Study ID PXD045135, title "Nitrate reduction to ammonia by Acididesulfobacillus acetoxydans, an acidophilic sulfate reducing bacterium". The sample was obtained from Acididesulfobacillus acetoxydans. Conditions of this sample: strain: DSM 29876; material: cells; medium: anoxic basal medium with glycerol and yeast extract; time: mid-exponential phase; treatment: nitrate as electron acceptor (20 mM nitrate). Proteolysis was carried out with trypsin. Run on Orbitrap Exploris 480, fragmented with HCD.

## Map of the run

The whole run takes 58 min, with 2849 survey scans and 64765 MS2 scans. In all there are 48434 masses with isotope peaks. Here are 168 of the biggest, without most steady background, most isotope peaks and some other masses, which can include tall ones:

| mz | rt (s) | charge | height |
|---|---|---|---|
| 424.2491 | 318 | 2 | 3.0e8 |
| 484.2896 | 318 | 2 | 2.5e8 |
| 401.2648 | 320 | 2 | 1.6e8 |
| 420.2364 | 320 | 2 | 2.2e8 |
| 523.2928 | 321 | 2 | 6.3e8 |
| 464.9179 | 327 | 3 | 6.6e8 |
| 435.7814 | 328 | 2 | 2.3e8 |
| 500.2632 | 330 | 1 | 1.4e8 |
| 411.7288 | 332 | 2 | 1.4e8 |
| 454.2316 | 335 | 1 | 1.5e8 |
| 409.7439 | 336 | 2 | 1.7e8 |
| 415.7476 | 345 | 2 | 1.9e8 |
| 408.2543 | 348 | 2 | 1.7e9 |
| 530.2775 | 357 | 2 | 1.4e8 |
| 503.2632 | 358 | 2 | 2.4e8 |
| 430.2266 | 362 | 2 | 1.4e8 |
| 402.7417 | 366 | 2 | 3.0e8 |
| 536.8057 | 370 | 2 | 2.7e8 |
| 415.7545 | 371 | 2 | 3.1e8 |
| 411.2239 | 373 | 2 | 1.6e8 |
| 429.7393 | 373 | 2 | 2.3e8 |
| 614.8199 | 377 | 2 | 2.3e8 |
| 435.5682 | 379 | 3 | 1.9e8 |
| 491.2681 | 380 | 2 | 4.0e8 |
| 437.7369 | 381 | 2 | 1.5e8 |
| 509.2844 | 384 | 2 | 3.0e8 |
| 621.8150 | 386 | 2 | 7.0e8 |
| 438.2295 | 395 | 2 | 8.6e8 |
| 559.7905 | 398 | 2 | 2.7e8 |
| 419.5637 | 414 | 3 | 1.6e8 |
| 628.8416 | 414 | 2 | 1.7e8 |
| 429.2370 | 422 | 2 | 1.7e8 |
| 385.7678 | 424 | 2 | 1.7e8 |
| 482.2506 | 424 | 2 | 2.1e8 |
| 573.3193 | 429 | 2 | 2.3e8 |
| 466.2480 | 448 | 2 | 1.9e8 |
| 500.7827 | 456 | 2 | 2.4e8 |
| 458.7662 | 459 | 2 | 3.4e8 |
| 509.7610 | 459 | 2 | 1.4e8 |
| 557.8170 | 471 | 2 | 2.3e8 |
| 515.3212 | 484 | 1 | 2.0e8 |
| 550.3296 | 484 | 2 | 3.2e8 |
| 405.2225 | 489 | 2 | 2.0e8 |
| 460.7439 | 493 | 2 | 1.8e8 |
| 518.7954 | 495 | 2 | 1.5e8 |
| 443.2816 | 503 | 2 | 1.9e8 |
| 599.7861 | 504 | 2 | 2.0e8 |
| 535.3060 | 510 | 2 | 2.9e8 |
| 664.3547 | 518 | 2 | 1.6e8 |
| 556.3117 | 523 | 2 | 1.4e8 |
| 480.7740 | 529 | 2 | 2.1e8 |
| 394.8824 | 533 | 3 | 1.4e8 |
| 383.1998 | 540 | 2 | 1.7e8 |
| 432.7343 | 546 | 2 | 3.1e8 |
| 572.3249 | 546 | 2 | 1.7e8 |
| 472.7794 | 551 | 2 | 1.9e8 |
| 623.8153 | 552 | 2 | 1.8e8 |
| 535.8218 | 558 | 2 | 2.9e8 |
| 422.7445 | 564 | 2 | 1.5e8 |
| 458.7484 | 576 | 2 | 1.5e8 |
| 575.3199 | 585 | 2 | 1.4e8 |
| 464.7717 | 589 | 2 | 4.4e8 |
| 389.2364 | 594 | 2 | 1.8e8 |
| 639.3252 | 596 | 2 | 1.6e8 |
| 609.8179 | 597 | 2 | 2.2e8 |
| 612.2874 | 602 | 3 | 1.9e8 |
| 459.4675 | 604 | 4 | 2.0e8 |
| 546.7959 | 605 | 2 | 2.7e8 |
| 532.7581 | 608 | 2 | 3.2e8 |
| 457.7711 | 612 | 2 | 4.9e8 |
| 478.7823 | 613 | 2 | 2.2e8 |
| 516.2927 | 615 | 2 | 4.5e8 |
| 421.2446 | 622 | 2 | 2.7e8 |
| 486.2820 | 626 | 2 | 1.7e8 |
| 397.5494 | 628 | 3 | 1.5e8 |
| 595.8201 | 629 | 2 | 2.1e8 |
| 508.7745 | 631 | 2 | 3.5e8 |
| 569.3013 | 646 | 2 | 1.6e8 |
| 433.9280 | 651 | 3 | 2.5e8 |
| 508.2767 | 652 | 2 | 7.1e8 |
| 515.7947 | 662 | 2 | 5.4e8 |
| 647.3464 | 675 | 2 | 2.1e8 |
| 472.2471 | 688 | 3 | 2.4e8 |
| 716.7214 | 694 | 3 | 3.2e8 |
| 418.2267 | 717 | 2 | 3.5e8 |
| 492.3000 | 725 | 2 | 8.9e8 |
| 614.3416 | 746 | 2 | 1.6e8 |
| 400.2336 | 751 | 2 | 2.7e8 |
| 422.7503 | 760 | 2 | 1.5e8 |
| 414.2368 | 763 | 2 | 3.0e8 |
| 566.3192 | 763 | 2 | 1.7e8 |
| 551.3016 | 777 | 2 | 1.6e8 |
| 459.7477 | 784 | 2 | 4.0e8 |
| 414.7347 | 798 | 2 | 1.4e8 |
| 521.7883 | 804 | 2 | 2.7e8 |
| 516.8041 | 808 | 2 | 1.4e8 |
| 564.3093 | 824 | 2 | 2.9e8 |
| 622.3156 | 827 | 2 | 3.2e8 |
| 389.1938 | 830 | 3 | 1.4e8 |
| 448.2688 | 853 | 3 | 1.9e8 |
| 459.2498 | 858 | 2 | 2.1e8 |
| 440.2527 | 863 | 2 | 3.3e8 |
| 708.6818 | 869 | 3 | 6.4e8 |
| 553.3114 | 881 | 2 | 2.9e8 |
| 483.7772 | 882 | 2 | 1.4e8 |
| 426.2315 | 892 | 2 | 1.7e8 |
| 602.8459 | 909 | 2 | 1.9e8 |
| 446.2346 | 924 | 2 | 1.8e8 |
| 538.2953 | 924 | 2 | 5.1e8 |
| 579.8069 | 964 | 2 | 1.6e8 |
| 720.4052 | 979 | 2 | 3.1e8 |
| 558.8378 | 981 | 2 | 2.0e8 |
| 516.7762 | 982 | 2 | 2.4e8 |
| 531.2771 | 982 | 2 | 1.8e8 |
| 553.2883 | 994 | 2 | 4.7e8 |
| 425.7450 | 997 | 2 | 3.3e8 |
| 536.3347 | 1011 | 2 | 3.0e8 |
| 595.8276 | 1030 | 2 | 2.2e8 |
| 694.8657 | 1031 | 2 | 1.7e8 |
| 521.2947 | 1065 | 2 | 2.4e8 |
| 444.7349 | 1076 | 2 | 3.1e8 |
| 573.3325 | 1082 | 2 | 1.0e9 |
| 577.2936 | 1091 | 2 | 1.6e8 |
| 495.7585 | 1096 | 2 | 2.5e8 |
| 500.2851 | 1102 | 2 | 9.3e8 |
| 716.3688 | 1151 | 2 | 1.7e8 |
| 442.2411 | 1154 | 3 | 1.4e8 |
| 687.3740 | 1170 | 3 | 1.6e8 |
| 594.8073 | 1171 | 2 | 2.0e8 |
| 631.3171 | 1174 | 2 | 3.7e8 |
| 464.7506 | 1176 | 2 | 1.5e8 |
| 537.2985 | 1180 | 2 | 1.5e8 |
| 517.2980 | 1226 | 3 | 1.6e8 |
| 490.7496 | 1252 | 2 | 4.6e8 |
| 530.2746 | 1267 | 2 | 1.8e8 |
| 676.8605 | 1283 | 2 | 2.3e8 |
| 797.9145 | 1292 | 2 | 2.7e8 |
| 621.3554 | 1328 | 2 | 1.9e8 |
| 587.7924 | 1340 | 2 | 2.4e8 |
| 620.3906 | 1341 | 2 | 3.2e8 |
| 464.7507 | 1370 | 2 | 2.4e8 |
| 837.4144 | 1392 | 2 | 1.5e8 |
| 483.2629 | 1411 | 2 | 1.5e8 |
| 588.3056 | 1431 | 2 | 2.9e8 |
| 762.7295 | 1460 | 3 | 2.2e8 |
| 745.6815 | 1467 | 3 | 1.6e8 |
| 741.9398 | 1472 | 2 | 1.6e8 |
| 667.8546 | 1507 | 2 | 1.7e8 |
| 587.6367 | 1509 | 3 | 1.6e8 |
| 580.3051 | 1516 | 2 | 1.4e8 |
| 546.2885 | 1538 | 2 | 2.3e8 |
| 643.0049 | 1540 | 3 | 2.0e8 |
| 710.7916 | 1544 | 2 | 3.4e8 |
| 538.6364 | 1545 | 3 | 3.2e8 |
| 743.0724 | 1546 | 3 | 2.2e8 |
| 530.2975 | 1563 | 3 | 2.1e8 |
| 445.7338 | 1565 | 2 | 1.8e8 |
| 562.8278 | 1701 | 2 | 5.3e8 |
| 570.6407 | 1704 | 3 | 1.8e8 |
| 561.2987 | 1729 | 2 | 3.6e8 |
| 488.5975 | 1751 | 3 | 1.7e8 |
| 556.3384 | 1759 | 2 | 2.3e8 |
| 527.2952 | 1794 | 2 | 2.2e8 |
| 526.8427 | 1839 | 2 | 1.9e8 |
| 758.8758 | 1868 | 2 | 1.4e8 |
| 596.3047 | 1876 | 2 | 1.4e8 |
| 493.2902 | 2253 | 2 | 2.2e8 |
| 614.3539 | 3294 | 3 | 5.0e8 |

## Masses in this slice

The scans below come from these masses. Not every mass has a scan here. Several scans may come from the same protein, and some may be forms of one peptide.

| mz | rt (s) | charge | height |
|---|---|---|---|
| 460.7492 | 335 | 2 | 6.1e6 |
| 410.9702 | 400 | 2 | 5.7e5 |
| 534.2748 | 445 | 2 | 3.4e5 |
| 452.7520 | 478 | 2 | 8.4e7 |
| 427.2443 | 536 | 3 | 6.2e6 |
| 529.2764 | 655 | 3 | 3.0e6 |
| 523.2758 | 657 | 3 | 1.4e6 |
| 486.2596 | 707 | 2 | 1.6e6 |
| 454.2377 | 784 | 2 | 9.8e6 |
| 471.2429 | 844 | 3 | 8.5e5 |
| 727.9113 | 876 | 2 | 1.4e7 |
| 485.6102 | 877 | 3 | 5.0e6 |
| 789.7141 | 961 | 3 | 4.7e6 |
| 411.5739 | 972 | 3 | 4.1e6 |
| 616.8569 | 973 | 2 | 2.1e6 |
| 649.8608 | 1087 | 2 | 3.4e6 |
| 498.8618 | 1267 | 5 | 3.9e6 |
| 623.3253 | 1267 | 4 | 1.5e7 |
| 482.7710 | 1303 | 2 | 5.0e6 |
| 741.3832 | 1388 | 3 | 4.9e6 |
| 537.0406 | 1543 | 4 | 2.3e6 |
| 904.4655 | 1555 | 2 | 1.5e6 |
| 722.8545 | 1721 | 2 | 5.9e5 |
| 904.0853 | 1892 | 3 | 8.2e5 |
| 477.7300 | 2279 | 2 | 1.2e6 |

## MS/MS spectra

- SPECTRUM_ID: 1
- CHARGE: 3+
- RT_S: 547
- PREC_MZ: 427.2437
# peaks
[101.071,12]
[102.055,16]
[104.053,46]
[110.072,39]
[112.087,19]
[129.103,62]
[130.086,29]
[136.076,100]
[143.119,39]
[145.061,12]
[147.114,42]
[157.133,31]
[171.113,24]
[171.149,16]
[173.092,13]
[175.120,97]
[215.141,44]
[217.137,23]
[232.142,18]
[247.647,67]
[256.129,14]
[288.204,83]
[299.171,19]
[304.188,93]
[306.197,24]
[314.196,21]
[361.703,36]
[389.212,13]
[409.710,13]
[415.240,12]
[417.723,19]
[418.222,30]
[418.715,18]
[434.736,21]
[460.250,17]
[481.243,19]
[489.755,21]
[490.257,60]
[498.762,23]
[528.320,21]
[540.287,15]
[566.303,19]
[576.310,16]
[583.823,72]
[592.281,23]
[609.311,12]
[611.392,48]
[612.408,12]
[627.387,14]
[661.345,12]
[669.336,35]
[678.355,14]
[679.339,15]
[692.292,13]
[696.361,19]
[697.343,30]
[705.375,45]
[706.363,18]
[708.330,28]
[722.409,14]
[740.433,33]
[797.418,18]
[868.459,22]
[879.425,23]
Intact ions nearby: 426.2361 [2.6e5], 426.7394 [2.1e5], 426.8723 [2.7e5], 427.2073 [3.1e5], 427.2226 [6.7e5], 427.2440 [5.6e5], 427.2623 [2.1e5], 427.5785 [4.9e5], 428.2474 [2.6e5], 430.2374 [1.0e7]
Best hit: LGIQAKEHDIR, probability 0.99
Assigned peaks: 175.120 = y_1, 288.204 = y_2, 540.287 = y_4, 669.336 = y_5, 797.418 = y_6, 868.459 = y_7, 434.736 = y_7++, 498.762 = y_8++, 583.823 = y_10++, 171.113 = b_2, 611.392 = b_6, 306.197 = b_6++, 740.433 = b_7, 489.755 = y_8-H2O++, 490.257 = y_8-NH3++, 722.409 = b_7-H2O, 143.119 = a_2, 299.171 = int. GIQ, 101.071 = Q immonium, 102.055 = E immonium, 110.072 = H immonium, 112.087 = R-NH3 immonium

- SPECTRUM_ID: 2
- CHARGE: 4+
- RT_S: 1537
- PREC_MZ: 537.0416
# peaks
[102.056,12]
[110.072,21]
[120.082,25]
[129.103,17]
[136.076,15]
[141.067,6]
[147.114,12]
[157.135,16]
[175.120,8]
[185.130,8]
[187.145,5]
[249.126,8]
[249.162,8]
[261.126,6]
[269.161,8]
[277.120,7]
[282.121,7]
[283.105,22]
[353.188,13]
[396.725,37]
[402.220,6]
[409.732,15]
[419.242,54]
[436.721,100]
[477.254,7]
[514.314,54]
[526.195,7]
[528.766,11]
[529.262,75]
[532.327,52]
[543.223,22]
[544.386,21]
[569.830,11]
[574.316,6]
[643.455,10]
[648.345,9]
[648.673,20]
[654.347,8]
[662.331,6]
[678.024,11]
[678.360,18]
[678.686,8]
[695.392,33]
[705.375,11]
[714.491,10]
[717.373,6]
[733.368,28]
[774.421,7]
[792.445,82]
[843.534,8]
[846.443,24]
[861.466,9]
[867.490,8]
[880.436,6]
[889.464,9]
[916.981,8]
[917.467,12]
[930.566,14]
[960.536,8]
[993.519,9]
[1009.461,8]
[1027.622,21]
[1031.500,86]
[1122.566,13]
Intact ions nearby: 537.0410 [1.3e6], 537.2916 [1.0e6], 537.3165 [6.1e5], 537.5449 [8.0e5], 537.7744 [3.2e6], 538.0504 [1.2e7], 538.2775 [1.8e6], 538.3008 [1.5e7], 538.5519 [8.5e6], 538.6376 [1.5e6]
Best hit: LAQEEGERLLHLEETLHK, probability 0.60
Assigned peaks: 147.114 = y_1, 916.981 = y_15++, 654.347 = y_16+++, 678.024 = y_17+++, 185.130 = b_2, 695.392 = b_12++, 129.103 = y_1-H2O, 157.135 = a_2, 102.056 = E immonium, 110.072 = H immonium, 678.360 = y_17+++ iso1

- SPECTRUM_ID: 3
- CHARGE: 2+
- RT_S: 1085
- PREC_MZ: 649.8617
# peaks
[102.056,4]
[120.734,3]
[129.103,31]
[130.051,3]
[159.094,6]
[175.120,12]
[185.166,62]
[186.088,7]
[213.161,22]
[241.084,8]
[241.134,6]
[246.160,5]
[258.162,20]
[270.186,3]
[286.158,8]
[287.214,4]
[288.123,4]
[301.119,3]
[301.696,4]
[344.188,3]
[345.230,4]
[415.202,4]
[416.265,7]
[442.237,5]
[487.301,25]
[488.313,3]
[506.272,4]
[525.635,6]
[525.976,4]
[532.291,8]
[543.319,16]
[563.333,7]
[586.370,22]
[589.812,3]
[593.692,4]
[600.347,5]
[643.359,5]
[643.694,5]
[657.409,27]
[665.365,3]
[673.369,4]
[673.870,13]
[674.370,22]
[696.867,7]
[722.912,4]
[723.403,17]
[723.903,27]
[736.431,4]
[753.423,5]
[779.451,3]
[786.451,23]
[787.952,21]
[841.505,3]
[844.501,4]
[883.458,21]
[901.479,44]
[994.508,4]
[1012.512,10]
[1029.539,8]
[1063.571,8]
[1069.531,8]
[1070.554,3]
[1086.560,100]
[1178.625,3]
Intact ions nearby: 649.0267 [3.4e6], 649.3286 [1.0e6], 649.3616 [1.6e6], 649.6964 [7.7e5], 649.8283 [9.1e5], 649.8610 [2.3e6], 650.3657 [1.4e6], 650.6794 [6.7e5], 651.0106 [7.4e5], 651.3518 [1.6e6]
Best hit: VIGQDEAVAAVAR, probability 0.99
Assigned peaks: 175.120 = y_1, 246.160 = y_2, 345.230 = y_3, 416.265 = y_4, 487.301 = y_5, 586.370 = y_6, 657.409 = y_7, 786.451 = y_8, 901.479 = y_9, 1029.539 = y_10, 1086.560 = y_11, 213.161 = b_2, 270.186 = b_3, 883.458 = b_9, 442.237 = y_9-H2O++, 1012.512 = y_10-NH3, 506.272 = y_10-H2O++, 1069.531 = y_11-NH3, 185.166 = a_2, 186.088 = int. GQ, 102.056 = E immonium

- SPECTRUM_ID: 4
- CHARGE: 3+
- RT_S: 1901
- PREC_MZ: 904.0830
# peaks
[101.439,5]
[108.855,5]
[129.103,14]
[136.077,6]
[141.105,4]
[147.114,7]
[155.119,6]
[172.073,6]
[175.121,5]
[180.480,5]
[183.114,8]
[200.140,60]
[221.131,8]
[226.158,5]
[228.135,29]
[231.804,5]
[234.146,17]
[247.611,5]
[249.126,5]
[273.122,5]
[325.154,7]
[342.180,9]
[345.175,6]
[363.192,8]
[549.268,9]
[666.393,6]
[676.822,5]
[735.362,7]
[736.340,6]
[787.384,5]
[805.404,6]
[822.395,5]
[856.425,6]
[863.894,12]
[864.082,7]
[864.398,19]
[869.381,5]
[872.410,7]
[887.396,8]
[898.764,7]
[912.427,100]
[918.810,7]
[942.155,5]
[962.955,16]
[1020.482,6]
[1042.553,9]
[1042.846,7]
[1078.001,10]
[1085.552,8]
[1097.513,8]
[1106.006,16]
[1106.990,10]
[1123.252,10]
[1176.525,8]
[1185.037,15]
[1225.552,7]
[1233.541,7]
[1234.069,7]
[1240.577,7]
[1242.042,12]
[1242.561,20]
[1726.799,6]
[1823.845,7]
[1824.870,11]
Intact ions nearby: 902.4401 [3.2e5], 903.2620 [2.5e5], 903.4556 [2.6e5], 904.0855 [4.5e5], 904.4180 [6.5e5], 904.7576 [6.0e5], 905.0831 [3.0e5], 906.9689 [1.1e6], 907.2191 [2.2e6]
Best hit: NLNGTGDNTPPGGYSSWKEWWESK, probability 0.99
Assigned peaks: 147.114 = y_1, 234.146 = y_2, 363.192 = y_3, 549.268 = y_4, 735.362 = y_5, 864.398 = y_6, 676.822 = y_10++, 1726.799 = y_14, 863.894 = y_14++, 1823.845 = y_15, 912.427 = y_15++, 962.955 = y_16++, 1106.006 = y_19++, 1185.037 = y_21++, 1242.042 = y_22++, 228.135 = b_2, 342.180 = b_3, 887.396 = b_9, 129.103 = y_1-H2O, 345.175 = y_3-H2O, 1176.525 = y_21-NH3++, 1233.541 = y_22-NH3++, 325.154 = b_3-NH3, 869.381 = b_9-H2O, 200.140 = a_2, 172.073 = int. NG, 273.122 = int. NGT, 136.077 = Y immonium

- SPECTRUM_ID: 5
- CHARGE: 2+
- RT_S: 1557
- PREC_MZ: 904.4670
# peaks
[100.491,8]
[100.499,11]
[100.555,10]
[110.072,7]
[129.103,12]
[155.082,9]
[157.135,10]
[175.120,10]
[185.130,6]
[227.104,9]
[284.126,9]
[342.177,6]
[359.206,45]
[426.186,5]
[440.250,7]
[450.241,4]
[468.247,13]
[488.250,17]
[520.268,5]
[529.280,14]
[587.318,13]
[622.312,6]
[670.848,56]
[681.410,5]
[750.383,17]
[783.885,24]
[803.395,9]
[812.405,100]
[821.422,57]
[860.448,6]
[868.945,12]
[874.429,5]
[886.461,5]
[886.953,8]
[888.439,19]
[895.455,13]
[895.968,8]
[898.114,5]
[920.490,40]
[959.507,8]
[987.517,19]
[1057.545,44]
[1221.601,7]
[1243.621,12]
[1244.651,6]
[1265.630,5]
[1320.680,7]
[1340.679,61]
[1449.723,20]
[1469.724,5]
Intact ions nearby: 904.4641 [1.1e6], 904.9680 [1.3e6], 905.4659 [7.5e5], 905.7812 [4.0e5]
Best hit: ALGPEPWHVAYVEPSR, probability 0.99
Assigned peaks: 175.120 = y_1, 359.206 = y_3, 488.250 = y_4, 587.318 = y_5, 750.383 = y_6, 821.422 = y_7, 920.490 = y_8, 1057.545 = y_9, 529.280 = y_9++, 1243.621 = y_10, 622.312 = y_10++, 1340.679 = y_11, 670.848 = y_11++, 1469.724 = y_12, 783.885 = y_13++, 812.405 = y_14++, 868.945 = y_15++, 185.130 = b_2, 468.247 = b_5, 888.439 = b_8, 987.517 = b_9, 1221.601 = b_11, 1320.680 = b_12, 1449.723 = b_13, 342.177 = y_3-NH3, 520.268 = y_9-H2O++, 450.241 = b_5-H2O, 157.135 = a_2, 440.250 = a_5, 860.448 = a_8, 895.455 = precursor-H2O++, 155.082 = int. GP, 227.104 = int. PE, 284.126 = int. GPE, 110.072 = H immonium

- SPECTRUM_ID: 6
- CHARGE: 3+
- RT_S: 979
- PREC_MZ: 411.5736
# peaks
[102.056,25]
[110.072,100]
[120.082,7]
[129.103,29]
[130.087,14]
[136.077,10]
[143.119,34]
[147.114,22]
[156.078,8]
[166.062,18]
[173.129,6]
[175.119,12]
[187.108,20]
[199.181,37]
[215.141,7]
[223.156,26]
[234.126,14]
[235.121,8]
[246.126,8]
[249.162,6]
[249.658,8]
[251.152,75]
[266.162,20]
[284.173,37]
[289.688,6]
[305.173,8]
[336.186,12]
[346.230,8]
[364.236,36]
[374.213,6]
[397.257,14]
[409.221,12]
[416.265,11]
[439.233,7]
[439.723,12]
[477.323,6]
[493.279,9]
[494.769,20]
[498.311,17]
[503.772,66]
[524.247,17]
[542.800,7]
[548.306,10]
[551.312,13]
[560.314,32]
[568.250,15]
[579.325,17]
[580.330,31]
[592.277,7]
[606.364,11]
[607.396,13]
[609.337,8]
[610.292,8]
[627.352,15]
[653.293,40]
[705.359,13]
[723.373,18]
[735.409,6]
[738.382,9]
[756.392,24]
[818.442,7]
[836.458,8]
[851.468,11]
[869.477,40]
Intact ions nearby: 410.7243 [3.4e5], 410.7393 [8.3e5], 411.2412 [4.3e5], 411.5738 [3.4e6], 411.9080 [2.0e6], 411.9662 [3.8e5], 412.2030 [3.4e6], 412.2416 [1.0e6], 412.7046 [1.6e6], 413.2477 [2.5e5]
Best hit: LLHLEETLHK, probability 0.99
Assigned peaks: 147.114 = y_1, 284.173 = y_2, 397.257 = y_3, 498.311 = y_4, 249.658 = y_4++, 627.352 = y_5, 756.392 = y_6, 869.477 = y_7, 503.772 = y_8++, 336.186 = y_8+++, 560.314 = y_9++, 364.236 = b_3, 477.323 = b_4, 606.364 = b_5, 735.409 = b_6, 836.458 = b_7, 129.103 = y_1-H2O, 130.087 = y_1-NH3, 266.162 = y_2-H2O, 609.337 = y_5-H2O, 305.173 = y_5-H2O++, 738.382 = y_6-H2O, 851.468 = y_7-H2O, 494.769 = y_8-H2O++, 551.312 = y_9-H2O++, 346.230 = b_3-H2O, 818.442 = b_7-H2O, 199.181 = a_2, 215.141 = int. TL, 223.156 = int. LH-CO, 251.152 = int. LH, 493.279 = int. LHLE, 102.056 = E immonium, 110.072 = H immonium

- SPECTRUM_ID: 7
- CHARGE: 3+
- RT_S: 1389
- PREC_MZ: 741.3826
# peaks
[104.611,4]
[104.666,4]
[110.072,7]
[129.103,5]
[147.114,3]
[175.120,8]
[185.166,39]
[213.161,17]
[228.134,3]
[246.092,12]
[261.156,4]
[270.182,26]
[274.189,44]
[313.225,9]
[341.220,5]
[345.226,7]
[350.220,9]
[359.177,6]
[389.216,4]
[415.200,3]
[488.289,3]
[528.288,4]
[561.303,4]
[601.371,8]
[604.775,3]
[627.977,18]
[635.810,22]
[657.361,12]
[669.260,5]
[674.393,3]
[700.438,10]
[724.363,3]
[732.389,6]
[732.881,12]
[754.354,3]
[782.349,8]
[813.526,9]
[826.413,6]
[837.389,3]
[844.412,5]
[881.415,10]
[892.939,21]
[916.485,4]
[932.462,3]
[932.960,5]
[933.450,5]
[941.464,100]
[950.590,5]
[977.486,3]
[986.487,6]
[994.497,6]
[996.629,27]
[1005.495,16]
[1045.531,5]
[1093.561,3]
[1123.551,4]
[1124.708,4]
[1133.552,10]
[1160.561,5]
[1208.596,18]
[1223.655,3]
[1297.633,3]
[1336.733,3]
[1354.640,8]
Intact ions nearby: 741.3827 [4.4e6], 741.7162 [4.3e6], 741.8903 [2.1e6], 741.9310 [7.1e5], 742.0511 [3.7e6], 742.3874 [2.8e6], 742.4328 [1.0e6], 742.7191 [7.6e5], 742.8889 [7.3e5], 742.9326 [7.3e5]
Best hit: LVGAPPGYIGHDEGGQLTDAVR, probability 0.99
Assigned peaks: 175.120 = y_1, 274.189 = y_2, 345.226 = y_3, 561.303 = y_5, 674.393 = y_6, 916.485 = y_9, 1045.531 = y_10, 1160.561 = y_11, 1354.640 = y_13, 844.412 = y_16++, 892.939 = y_17++, 941.464 = y_18++, 1005.495 = y_20++, 213.161 = b_2, 270.182 = b_3, 341.220 = b_4, 657.361 = y_6-NH3, 932.462 = y_18-H2O++, 185.166 = a_2, 313.225 = a_4, 228.134 = int. VGA, 415.200 = int. PPGY, 528.288 = int. PPGYI, 110.072 = H immonium, 932.960 = y_18-H2O++ iso1
Likely interfering peptide: VIHFDVDPAEVNK (2+), giving 147.114 = y_1, 261.156 = y_2, 350.220 = b_3, 826.413 = b_7, 986.487 = y_9, 1123.551 = b_10, 1133.552 = y_10

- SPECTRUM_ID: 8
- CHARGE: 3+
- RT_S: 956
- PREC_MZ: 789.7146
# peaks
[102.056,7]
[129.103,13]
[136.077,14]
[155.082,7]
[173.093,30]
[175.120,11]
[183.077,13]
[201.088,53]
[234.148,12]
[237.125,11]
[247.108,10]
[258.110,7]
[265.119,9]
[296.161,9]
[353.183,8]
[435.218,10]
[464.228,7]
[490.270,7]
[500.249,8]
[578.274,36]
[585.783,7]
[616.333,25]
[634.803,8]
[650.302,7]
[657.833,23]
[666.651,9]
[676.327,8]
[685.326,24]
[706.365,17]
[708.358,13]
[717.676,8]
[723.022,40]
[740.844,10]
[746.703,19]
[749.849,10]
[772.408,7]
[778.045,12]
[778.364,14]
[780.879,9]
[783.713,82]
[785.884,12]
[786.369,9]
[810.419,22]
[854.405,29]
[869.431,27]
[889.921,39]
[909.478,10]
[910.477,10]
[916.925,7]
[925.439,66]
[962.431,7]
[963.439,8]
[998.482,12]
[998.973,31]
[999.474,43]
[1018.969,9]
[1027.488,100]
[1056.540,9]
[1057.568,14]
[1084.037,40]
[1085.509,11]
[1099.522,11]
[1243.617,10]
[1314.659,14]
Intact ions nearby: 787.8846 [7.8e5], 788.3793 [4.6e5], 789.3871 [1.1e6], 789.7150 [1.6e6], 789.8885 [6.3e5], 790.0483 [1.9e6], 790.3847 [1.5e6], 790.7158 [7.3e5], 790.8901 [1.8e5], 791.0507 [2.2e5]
Best hit: EALGFAAHRDEATEYKNMSAR, probability 0.99
Assigned peaks: 175.120 = y_1, 464.228 = y_4, 578.274 = y_5, 706.365 = y_6, 869.431 = y_7, 435.218 = y_7++, 998.482 = y_8, 1099.522 = y_9, 585.783 = y_10++, 650.302 = y_11++, 854.405 = y_14++, 889.921 = y_15++, 925.439 = y_16++, 998.973 = y_17++, 1027.488 = y_18++, 1084.037 = y_19++, 723.022 = y_19+++, 746.703 = y_20+++, 201.088 = b_2, 634.803 = b_12++, 685.326 = b_13++, 749.849 = b_14++, 916.925 = y_16-NH3++, 1018.969 = y_18-NH3++, 183.077 = b_2-H2O, 296.161 = b_3-H2O, 353.183 = b_4-H2O, 500.249 = b_5-H2O, 676.327 = b_13-H2O++, 740.844 = b_14-H2O++, 102.056 = a_1, 173.093 = a_2, 783.713 = precursor-H2O+++, 136.077 = Y immonium, 999.474 = y_17++ iso1

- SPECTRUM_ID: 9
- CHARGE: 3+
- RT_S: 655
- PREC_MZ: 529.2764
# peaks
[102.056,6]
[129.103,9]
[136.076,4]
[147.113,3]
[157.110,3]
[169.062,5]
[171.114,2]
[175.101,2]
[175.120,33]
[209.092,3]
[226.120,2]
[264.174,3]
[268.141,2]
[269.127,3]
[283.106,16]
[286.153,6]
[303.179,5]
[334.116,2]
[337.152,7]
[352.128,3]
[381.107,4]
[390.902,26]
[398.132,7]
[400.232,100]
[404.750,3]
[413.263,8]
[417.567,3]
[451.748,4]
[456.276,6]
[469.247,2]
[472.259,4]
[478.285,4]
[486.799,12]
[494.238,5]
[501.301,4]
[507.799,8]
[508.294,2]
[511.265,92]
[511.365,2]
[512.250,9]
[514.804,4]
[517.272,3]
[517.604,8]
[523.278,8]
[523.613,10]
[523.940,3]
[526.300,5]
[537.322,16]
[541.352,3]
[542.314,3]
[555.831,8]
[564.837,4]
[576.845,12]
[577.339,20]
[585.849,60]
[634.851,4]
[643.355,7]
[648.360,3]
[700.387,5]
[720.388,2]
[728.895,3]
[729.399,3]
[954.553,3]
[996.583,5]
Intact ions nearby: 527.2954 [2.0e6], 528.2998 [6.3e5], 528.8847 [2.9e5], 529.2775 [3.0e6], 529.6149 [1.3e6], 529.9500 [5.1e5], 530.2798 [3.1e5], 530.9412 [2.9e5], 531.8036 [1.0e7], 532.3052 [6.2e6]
Best hit: EGNDPTFGARPLRR, probability 0.90
Assigned peaks: 175.120 = y_1, 413.263 = y_7++, 486.799 = y_8++, 537.322 = y_9++, 585.849 = y_10++, 700.387 = y_12++, 728.895 = y_13++, 157.110 = y_1-H2O, 404.750 = y_7-NH3++, 478.285 = y_8-NH3++, 576.845 = y_10-H2O++, 577.339 = y_10-NH3++, 634.851 = y_11-NH3++, 720.388 = y_13-NH3++, 169.062 = b_2-H2O, 283.106 = b_3-H2O, 398.132 = b_4-H2O, 102.056 = a_1, 523.278 = precursor-H2O+++, 523.613 = precursor-H2O+++ iso1, 729.399 = y_13++ iso1

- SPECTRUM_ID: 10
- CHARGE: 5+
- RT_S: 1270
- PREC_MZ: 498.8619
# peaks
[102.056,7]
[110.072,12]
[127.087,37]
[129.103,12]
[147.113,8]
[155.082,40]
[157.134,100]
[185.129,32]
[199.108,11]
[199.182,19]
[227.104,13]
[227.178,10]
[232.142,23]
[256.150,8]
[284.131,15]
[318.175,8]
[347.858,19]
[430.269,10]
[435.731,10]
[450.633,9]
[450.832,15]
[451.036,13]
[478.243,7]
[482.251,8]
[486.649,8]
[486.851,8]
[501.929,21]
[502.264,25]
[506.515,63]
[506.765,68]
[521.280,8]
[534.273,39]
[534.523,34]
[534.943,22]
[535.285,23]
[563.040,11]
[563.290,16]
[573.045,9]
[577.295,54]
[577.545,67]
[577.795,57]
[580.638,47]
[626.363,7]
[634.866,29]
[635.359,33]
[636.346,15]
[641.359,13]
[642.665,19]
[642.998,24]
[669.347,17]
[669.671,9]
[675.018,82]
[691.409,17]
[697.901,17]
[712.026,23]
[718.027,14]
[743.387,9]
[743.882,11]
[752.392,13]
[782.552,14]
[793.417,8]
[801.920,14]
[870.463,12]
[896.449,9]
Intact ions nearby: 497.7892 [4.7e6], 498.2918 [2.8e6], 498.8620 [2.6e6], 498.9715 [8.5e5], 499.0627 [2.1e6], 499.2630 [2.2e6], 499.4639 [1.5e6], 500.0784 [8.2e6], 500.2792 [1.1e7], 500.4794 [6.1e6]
Best hit: ALGPEPWHVAYVEPSRRPTDGR, probability 0.90
Assigned peaks: 232.142 = y_2, 521.280 = y_9++, 347.858 = y_9+++, 478.243 = y_12+++, 752.392 = y_13++, 501.929 = y_13+++, 801.920 = y_14++, 534.943 = y_14+++, 870.463 = y_15++, 580.638 = y_15+++, 642.665 = y_16+++, 675.018 = y_17+++, 718.027 = y_18+++, 450.633 = y_19^5, 185.129 = b_2, 577.295 = y_10-NH3++, 743.387 = y_13-H2O++, 743.882 = y_13-NH3++, 793.417 = y_14-NH3++, 157.134 = a_2, 102.056 = E immonium, 110.072 = H immonium, 450.832 = y_19^5 iso1, 451.036 = y_19^5 iso2, 502.264 = y_13+++ iso1, 577.795 = y_10-NH3++ iso1, 642.998 = y_16+++ iso1

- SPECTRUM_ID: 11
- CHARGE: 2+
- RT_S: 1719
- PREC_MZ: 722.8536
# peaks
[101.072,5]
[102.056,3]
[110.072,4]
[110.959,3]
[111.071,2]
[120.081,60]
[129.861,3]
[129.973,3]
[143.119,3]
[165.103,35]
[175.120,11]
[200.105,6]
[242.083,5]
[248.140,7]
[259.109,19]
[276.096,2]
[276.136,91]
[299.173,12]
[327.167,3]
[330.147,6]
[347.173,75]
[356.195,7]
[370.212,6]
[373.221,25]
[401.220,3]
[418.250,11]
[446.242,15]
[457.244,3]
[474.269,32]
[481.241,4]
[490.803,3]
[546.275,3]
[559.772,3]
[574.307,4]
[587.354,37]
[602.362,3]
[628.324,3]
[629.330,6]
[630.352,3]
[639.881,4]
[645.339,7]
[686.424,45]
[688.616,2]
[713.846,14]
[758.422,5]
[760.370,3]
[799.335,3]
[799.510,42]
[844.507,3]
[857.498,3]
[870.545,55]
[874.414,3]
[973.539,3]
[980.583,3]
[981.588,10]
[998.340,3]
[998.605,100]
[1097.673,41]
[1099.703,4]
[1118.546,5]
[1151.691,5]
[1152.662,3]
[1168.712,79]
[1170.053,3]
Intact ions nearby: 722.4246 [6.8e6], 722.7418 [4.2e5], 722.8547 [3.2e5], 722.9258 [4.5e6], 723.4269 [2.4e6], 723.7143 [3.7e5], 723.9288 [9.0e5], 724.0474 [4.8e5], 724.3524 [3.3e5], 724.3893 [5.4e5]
Best hit: QPTPFNMPDLER, probability 0.90
Assigned peaks: 175.120 = y_1, 629.330 = y_5, 760.370 = y_6, 874.414 = y_7, 1118.546 = y_9, 559.772 = y_9++, 327.167 = b_3, 101.072 = a_1, 299.173 = a_3, 713.846 = precursor-H2O++, 102.056 = E immonium, 120.081 = F immonium
Likely interfering peptide: FQAVQALVLTPTR (2+), giving 276.136 = b_2, 347.173 = b_3, 373.221 = y_3, 446.242 = b_4, 474.269 = y_4, 587.354 = y_5, 645.339 = b_6, 686.424 = y_6, 758.422 = b_7, 799.510 = y_7, 857.498 = b_8, 870.545 = y_8, 998.605 = y_9, 1097.673 = y_10, 1168.712 = y_11

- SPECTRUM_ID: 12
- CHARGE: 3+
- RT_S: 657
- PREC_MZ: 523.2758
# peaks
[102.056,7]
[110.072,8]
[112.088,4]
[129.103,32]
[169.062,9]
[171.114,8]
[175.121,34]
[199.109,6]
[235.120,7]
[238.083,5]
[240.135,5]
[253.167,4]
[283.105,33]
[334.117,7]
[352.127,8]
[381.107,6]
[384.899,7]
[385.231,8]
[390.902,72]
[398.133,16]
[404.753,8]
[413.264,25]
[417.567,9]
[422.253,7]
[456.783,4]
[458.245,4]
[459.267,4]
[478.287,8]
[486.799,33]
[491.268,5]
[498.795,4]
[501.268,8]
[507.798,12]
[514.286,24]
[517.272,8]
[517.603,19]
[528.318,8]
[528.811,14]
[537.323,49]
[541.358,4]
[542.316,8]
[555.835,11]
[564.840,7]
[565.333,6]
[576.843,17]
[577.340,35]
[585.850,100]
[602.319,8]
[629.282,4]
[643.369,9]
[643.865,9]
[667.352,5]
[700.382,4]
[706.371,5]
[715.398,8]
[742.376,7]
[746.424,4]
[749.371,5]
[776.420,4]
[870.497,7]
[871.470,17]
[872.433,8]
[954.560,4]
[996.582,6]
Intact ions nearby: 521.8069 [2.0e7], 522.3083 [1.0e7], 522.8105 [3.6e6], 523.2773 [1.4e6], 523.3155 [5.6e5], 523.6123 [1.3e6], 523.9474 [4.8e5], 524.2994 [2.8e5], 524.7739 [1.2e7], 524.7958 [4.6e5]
Relative to scan 9, this peptide measures about 18.00 Da lighter. Shared peaks include that scan's y_1, y_7++, y_8++, y_9++, y_10++ and y_12++.
Best hit: [-18.0106]-EGNDPTFGARPLRR, probability 0.75
Assigned peaks: 175.121 = y_1, 541.358 = y_4, 413.264 = y_7++, 486.799 = y_8++, 537.323 = y_9++, 585.850 = y_10++, 643.369 = y_11++, 700.382 = y_12++, 169.062 = b_2, 283.105 = b_3, 398.133 = b_4, 404.753 = y_7-NH3++, 478.287 = y_8-NH3++, 528.318 = y_9-H2O++, 528.811 = y_9-NH3++, 576.843 = y_10-H2O++, 577.340 = y_10-NH3++, 381.107 = b_4-NH3, 517.272 = precursor-H2O+++, 517.603 = precursor-NH3+++, 171.114 = int. PT-CO, 199.109 = int. PT, 102.056 = E immonium, 112.088 = R-NH3 immonium, 643.865 = y_11++ iso1

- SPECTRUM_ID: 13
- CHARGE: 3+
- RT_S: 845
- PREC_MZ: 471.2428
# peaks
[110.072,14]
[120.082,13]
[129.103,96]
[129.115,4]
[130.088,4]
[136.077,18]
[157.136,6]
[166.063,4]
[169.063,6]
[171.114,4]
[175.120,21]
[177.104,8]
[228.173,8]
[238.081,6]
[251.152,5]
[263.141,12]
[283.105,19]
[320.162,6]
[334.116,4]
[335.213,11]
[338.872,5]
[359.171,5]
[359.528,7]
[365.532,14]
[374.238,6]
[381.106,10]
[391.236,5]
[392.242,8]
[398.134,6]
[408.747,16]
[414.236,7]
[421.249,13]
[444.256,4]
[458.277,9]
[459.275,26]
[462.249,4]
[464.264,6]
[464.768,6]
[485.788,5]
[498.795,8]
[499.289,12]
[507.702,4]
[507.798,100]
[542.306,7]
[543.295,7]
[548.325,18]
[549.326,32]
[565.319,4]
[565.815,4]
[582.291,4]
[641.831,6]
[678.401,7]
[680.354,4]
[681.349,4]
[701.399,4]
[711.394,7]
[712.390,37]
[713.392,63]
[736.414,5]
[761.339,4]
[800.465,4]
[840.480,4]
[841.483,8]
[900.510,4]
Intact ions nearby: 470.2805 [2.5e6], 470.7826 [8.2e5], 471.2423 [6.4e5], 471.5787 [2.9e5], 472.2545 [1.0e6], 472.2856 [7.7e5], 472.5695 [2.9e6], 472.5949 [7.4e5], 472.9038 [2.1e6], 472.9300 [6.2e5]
Best hit: [-18.0106]-EGNDPTFGARPLR, probability 0.65
Assigned peaks: 175.120 = y_1, 335.213 = y_6++, 408.747 = y_7++, 459.275 = y_8++, 507.798 = y_9++, 565.319 = y_10++, 169.063 = b_2, 283.105 = b_3, 398.134 = b_4, 900.510 = y_8-NH3, 498.795 = y_9-H2O++, 499.289 = y_9-NH3++, 641.831 = y_12-H2O++, 381.106 = b_4-NH3, 120.082 = F immonium, 129.115 = R immonium

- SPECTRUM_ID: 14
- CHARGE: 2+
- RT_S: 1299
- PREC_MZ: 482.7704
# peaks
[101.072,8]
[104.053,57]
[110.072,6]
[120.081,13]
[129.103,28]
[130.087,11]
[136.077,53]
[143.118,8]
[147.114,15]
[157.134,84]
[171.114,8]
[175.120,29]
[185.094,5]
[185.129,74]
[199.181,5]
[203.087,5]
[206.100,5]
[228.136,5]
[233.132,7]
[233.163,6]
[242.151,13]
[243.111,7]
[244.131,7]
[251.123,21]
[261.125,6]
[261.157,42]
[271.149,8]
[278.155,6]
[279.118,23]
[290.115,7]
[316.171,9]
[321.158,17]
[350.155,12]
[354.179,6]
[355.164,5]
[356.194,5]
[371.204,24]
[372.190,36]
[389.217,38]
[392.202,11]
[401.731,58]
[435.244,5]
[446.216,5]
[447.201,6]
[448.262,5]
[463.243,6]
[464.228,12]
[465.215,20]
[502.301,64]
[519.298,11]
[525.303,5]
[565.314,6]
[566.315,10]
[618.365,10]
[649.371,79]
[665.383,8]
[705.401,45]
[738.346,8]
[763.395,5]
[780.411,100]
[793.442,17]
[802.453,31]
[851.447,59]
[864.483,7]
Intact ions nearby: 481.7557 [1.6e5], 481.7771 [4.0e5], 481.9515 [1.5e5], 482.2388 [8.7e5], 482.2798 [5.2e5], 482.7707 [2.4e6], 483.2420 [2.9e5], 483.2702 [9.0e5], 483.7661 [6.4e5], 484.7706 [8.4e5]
Best hit: LAMFIQNK, probability 0.99
Assigned peaks: 147.114 = y_1, 261.157 = y_2, 389.217 = y_3, 502.301 = y_4, 649.371 = y_5, 780.411 = y_6, 851.447 = y_7, 185.129 = b_2, 316.171 = b_3, 463.243 = b_4, 129.103 = y_1-H2O, 130.087 = y_1-NH3, 244.131 = y_2-NH3, 371.204 = y_3-H2O, 372.190 = y_3-NH3, 157.134 = a_2, 435.244 = a_4, 203.087 = int. AM, 242.151 = int. IQ, 243.111 = int. QN, 251.123 = int. MF-CO, 279.118 = int. MF, 350.155 = int. AMF, 356.194 = int. IQN, 392.202 = int. MFI, 101.072 = Q immonium, 104.053 = M immonium, 120.081 = F immonium
Likely interfering peptide: YPSVAGIMK (2+), giving 261.125 = b_2, 278.155 = y_2, 448.262 = y_4, 519.298 = y_5, 618.365 = y_6, 705.401 = y_7, 802.453 = y_8

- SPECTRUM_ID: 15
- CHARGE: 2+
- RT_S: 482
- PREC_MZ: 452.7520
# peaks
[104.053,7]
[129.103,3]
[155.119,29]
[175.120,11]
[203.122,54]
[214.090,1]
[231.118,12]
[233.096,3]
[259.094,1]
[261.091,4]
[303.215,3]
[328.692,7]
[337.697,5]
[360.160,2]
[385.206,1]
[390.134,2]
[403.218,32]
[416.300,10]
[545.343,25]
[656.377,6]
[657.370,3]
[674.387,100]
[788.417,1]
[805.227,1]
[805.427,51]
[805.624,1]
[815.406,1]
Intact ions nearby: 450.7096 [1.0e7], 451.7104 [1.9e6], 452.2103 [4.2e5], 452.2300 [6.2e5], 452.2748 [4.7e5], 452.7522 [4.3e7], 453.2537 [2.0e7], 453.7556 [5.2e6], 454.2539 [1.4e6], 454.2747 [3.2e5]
Best hit: VMEELKR, probability 0.99
Assigned peaks: 175.120 = y_1, 303.215 = y_2, 416.300 = y_3, 545.343 = y_4, 674.387 = y_5, 337.697 = y_5++, 805.427 = y_6, 403.218 = y_6++, 231.118 = b_2, 360.160 = b_3, 656.377 = y_5-H2O, 328.692 = y_5-H2O++, 203.122 = a_2, 233.096 = int. ME-CO, 259.094 = int. EE, 261.091 = int. ME, 390.134 = int. MEE, 104.053 = M immonium

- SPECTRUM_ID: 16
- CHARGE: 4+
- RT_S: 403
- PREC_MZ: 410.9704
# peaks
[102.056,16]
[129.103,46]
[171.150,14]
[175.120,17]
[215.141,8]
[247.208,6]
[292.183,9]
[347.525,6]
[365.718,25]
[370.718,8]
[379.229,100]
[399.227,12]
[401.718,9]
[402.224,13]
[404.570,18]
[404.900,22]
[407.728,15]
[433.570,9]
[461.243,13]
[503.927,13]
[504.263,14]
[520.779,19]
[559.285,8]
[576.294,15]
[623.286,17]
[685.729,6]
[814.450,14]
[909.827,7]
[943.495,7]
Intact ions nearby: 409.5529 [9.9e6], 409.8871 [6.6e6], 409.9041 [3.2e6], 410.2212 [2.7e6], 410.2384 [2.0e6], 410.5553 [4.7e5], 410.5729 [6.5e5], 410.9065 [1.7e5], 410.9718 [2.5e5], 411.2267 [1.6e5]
Best hit: no peptide assigned

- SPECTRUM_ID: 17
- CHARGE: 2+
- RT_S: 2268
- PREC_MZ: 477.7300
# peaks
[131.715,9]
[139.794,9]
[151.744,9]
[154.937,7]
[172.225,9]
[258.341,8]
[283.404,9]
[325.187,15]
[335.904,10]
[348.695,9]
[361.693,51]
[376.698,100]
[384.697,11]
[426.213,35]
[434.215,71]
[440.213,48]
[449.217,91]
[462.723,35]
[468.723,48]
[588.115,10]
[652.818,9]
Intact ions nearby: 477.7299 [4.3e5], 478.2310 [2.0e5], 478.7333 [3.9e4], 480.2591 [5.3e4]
Best hit: unknown

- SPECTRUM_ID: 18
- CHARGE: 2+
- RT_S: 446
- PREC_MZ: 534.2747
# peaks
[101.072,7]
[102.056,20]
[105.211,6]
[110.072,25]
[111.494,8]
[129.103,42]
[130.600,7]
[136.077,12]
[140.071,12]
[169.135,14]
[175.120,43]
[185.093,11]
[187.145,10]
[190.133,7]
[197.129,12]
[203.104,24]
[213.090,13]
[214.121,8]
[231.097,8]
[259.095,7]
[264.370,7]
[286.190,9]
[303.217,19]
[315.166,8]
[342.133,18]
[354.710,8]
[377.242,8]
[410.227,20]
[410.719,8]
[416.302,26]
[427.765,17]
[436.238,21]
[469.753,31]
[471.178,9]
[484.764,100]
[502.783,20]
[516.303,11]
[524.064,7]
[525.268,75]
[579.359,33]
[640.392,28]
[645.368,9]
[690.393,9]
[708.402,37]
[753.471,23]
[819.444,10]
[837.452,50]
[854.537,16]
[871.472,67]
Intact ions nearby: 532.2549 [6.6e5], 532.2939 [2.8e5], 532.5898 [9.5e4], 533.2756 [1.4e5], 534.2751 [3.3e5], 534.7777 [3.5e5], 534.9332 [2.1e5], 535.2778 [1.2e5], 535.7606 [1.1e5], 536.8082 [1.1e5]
Best hit: ETEEYIKR, probability 0.99
Assigned peaks: 175.120 = y_1, 303.217 = y_2, 416.302 = y_3, 579.359 = y_4, 708.402 = y_5, 354.710 = y_5++, 837.452 = y_6, 469.753 = y_7++, 231.097 = b_2, 286.190 = y_2-NH3, 690.393 = y_5-H2O, 819.444 = y_6-H2O, 410.227 = y_6-H2O++, 410.719 = y_6-NH3++, 213.090 = b_2-H2O, 342.133 = b_3-H2O, 471.178 = b_4-H2O, 102.056 = a_1, 203.104 = a_2, 525.268 = precursor-H2O++, 259.095 = int. EE, 136.077 = Y immonium

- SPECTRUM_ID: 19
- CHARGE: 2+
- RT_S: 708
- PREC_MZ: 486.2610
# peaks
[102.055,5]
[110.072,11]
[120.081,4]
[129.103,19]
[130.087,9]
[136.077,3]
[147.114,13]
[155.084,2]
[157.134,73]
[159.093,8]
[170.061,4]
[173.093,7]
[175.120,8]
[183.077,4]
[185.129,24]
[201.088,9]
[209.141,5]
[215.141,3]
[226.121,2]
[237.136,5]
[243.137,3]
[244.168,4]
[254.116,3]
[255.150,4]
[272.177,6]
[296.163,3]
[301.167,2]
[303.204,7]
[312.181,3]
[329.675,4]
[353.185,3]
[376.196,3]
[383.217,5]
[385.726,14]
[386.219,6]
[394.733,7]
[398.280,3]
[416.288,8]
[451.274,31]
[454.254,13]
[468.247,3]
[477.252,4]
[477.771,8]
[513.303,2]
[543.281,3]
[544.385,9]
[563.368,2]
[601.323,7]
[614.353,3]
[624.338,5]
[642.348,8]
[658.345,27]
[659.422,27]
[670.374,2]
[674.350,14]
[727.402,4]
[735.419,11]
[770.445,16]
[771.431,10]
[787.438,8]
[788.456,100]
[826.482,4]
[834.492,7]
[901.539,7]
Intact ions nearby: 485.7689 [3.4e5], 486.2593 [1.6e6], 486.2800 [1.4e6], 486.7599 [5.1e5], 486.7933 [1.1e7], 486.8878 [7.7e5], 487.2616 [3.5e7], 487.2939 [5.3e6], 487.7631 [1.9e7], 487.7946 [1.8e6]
Compared with scan 8, this peptide measures about 1395.61 Da lighter. Shared peaks include scan 8's b_2 and y_1. Shifted by that mass, divided by the ion's charge: that scan's y_17++ to 301.167 (y_5++ here), y_18++ to 329.675 (y_6++ here).
Best hit: EALGFAAHR, probability 0.99
Assigned peaks: 175.120 = y_1, 312.181 = y_2, 383.217 = y_3, 454.254 = y_4, 601.323 = y_5, 301.167 = y_5++, 658.345 = y_6, 329.675 = y_6++, 771.431 = y_7, 386.219 = y_7++, 201.088 = b_2, 183.077 = b_2-H2O, 296.163 = b_3-H2O, 353.185 = b_4-H2O, 102.055 = a_1, 173.093 = a_2, 477.252 = precursor-H2O++, 110.072 = H immonium, 120.081 = F immonium
Likely interfering peptide: ALEDKLGVK (2+), giving 147.114 = y_1, 185.129 = b_2, 303.204 = y_3, 416.288 = y_4, 544.385 = y_5, 727.402 = b_7, 788.456 = y_7, 901.539 = y_8

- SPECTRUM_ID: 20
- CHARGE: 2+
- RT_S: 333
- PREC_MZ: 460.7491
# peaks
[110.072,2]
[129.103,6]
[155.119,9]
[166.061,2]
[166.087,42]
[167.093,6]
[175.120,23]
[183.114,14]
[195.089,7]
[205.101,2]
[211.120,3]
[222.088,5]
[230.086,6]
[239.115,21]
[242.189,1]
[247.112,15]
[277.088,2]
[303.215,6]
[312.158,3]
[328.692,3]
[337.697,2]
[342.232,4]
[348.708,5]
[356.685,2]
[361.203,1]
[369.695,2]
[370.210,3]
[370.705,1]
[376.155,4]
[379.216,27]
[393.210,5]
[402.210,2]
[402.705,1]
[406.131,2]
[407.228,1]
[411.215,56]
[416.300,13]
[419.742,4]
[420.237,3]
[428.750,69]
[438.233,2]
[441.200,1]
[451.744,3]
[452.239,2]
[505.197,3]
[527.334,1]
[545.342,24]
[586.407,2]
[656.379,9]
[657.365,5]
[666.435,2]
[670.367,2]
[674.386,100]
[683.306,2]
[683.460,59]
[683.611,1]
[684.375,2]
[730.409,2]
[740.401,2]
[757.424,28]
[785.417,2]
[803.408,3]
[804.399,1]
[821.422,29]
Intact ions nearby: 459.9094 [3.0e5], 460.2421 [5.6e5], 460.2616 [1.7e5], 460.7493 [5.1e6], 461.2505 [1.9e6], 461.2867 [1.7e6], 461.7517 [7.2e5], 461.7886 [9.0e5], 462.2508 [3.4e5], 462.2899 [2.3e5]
Relative to scan 15, this peptide measures about 15.99 Da heavier. The peaks in common include scan 15's y_1, y_2, y_3, y_4, y_5 and y_5++. Moved by the same mass, divided by the ion's charge: scan 15's b_2 to 247.112, b_3 to 376.155, y_6 to 821.422, y_6++ to 411.215.
Best hit: VM[+15.9949]EELKR, probability 0.99
Assigned peaks: 175.120 = y_1, 303.215 = y_2, 416.300 = y_3, 545.342 = y_4, 674.386 = y_5, 337.697 = y_5++, 821.422 = y_6, 411.215 = y_6++, 247.112 = b_2, 376.155 = b_3, 505.197 = b_4, 527.334 = y_4-H2O, 656.379 = y_5-H2O, 657.365 = y_5-NH3, 328.692 = y_5-H2O++, 757.424 = y_6-CH4SO, 803.408 = y_6-H2O, 804.399 = y_6-NH3, 379.216 = y_6-CH4SO++, 402.210 = y_6-H2O++, 402.705 = y_6-NH3++, 183.114 = b_2-CH4SO, 312.158 = b_3-CH4SO, 441.200 = b_4-CH4SO, 428.750 = precursor-CH4SO++, 451.744 = precursor-H2O++, 452.239 = precursor-NH3++, 242.189 = int. LK, 277.088 = int. M[+15.9949]E, 406.131 = int. M[+15.9949]EE

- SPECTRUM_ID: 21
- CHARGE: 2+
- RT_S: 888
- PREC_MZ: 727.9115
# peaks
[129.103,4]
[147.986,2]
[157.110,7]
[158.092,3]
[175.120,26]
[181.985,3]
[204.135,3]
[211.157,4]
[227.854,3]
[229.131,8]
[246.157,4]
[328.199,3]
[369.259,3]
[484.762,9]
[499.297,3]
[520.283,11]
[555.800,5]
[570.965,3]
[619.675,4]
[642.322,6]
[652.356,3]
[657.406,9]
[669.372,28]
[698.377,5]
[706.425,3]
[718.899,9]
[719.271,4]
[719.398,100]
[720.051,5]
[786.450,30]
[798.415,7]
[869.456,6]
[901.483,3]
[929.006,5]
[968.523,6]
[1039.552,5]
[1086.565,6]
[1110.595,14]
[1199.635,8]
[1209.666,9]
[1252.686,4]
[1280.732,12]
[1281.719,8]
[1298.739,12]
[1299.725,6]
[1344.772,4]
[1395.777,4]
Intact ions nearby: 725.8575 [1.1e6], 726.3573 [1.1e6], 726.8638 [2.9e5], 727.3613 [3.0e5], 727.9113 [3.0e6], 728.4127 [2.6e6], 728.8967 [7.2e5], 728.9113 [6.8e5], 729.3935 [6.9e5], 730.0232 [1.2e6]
Against scan 3, the neutral mass is about 156.10 Da heavier. Shared peaks include that scan's y_1, y_2, y_7, y_8, y_9 and y_11. Shifted by that mass: scan 3's b_2 to 369.259 (b_3 here), b_9 to 1039.552 (b_10 here).
Best hit: RVIGQDEAVAAVAR, probability 0.99
Assigned peaks: 175.120 = y_1, 246.157 = y_2, 657.406 = y_7, 786.450 = y_8, 901.483 = y_9, 1086.565 = y_11, 1199.635 = y_12, 369.259 = b_3, 669.372 = b_6, 798.415 = b_7, 869.456 = b_8, 968.523 = b_9, 484.762 = b_9++, 1039.552 = b_10, 520.283 = b_10++, 1110.595 = b_11, 555.800 = b_11++, 1209.666 = b_12, 157.110 = y_1-H2O, 158.092 = y_1-NH3, 229.131 = y_2-NH3, 328.199 = y_3-NH3, 718.899 = precursor-H2O++, 719.398 = precursor-NH3++

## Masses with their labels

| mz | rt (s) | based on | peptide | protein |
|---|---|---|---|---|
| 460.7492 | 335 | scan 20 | VM[+15.9949]EELKR | ATP-dependent Clp protease ATP-binding subunit signature (A0A8S0VVS2) |
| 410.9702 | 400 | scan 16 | no label | - |
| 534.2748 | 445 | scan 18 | ETEEYIKR | Uncharacterized protein (A0A8S0WN10) |
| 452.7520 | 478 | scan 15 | VMEELKR | ATP-dependent Clp protease ATP-binding subunit signature (A0A8S0VVS2) |
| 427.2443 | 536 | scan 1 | LGIQAKEHDIR | glyQ |
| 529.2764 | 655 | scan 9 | EGNDPTFGARPLRR | ATP-dependent Clp protease ATP-binding subunit signature (A0A8S0VVS2) |
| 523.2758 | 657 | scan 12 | [-18.0106]-EGNDPTFGARPLRR (uncertain) | ATP-dependent Clp protease ATP-binding subunit signature (A0A8S0VVS2), if the peptide is right |
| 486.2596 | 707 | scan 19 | EALGFAAHR | ATP-dependent Clp protease ATP-binding subunit signature (A0A8S0VVS2) |
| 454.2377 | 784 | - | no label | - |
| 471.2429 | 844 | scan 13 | [-18.0106]-EGNDPTFGARPLR (uncertain) | ATP-dependent Clp protease ATP-binding subunit signature (A0A8S0VVS2), if the peptide is right |
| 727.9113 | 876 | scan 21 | RVIGQDEAVAAVAR | ATP-dependent Clp protease ATP-binding subunit signature (A0A8S0VVS2) |
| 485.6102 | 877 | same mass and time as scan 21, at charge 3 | RVIGQDEAVAAVAR | ATP-dependent Clp protease ATP-binding subunit signature (A0A8S0VVS2) |
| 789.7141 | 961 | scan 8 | EALGFAAHRDEATEYKNMSAR | ATP-dependent Clp protease ATP-binding subunit signature (A0A8S0VVS2) |
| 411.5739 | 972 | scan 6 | LLHLEETLHK | ATP-dependent Clp protease ATP-binding subunit signature (A0A8S0VVS2) |
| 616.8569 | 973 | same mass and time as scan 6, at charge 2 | LLHLEETLHK | ATP-dependent Clp protease ATP-binding subunit signature (A0A8S0VVS2) |
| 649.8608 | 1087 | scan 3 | VIGQDEAVAAVAR | ATP-dependent Clp protease ATP-binding subunit signature (A0A8S0VVS2) |
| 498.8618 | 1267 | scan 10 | ALGPEPWHVAYVEPSRRPTDGR | glyQ |
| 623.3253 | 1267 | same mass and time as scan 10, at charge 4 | ALGPEPWHVAYVEPSRRPTDGR | glyQ |
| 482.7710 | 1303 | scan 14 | LAMFIQNK | glyQ |
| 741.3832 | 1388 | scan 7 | LVGAPPGYIGHDEGGQLTDAVR | ATP-dependent Clp protease ATP-binding subunit signature (A0A8S0VVS2) |
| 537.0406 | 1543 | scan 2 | LAQEEGERLLHLEETLHK (uncertain) | ATP-dependent Clp protease ATP-binding subunit signature (A0A8S0VVS2), if the peptide is right |
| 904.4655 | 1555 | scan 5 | ALGPEPWHVAYVEPSR | glyQ |
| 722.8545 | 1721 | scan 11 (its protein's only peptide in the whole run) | QPTPFNMPDLER | RmlC-like jelly roll fold (A0A8S0WWU1) (rests on one peptide) |
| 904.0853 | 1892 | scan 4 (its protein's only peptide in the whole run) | NLNGTGDNTPPGGYSSWKEWWESK | Uncharacterized protein (A0A8S0X1H3) (rests on one peptide) |
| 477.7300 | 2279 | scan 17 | no label | - |

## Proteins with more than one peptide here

- Scans 1, 5, 10 and 14: 4 peptides of Glycine--tRNA ligase alpha subunit (glyQ, A0A8S0WRR2). These scans cover residues 87-108, 144-154 and 209-216 of its 343 residues.
- Scans 3, 6, 7, 8, 9, 15, 19, 20 and 21: 8 peptides of ATP-dependent Clp protease ATP-binding subunit signature (DEACI_0692, A0A8S0VVS2). These scans cover residues 508-531, 595-616, 677-704 and 763-776 of its 815 residues. Scans 2, 12 and 13 may belong here too.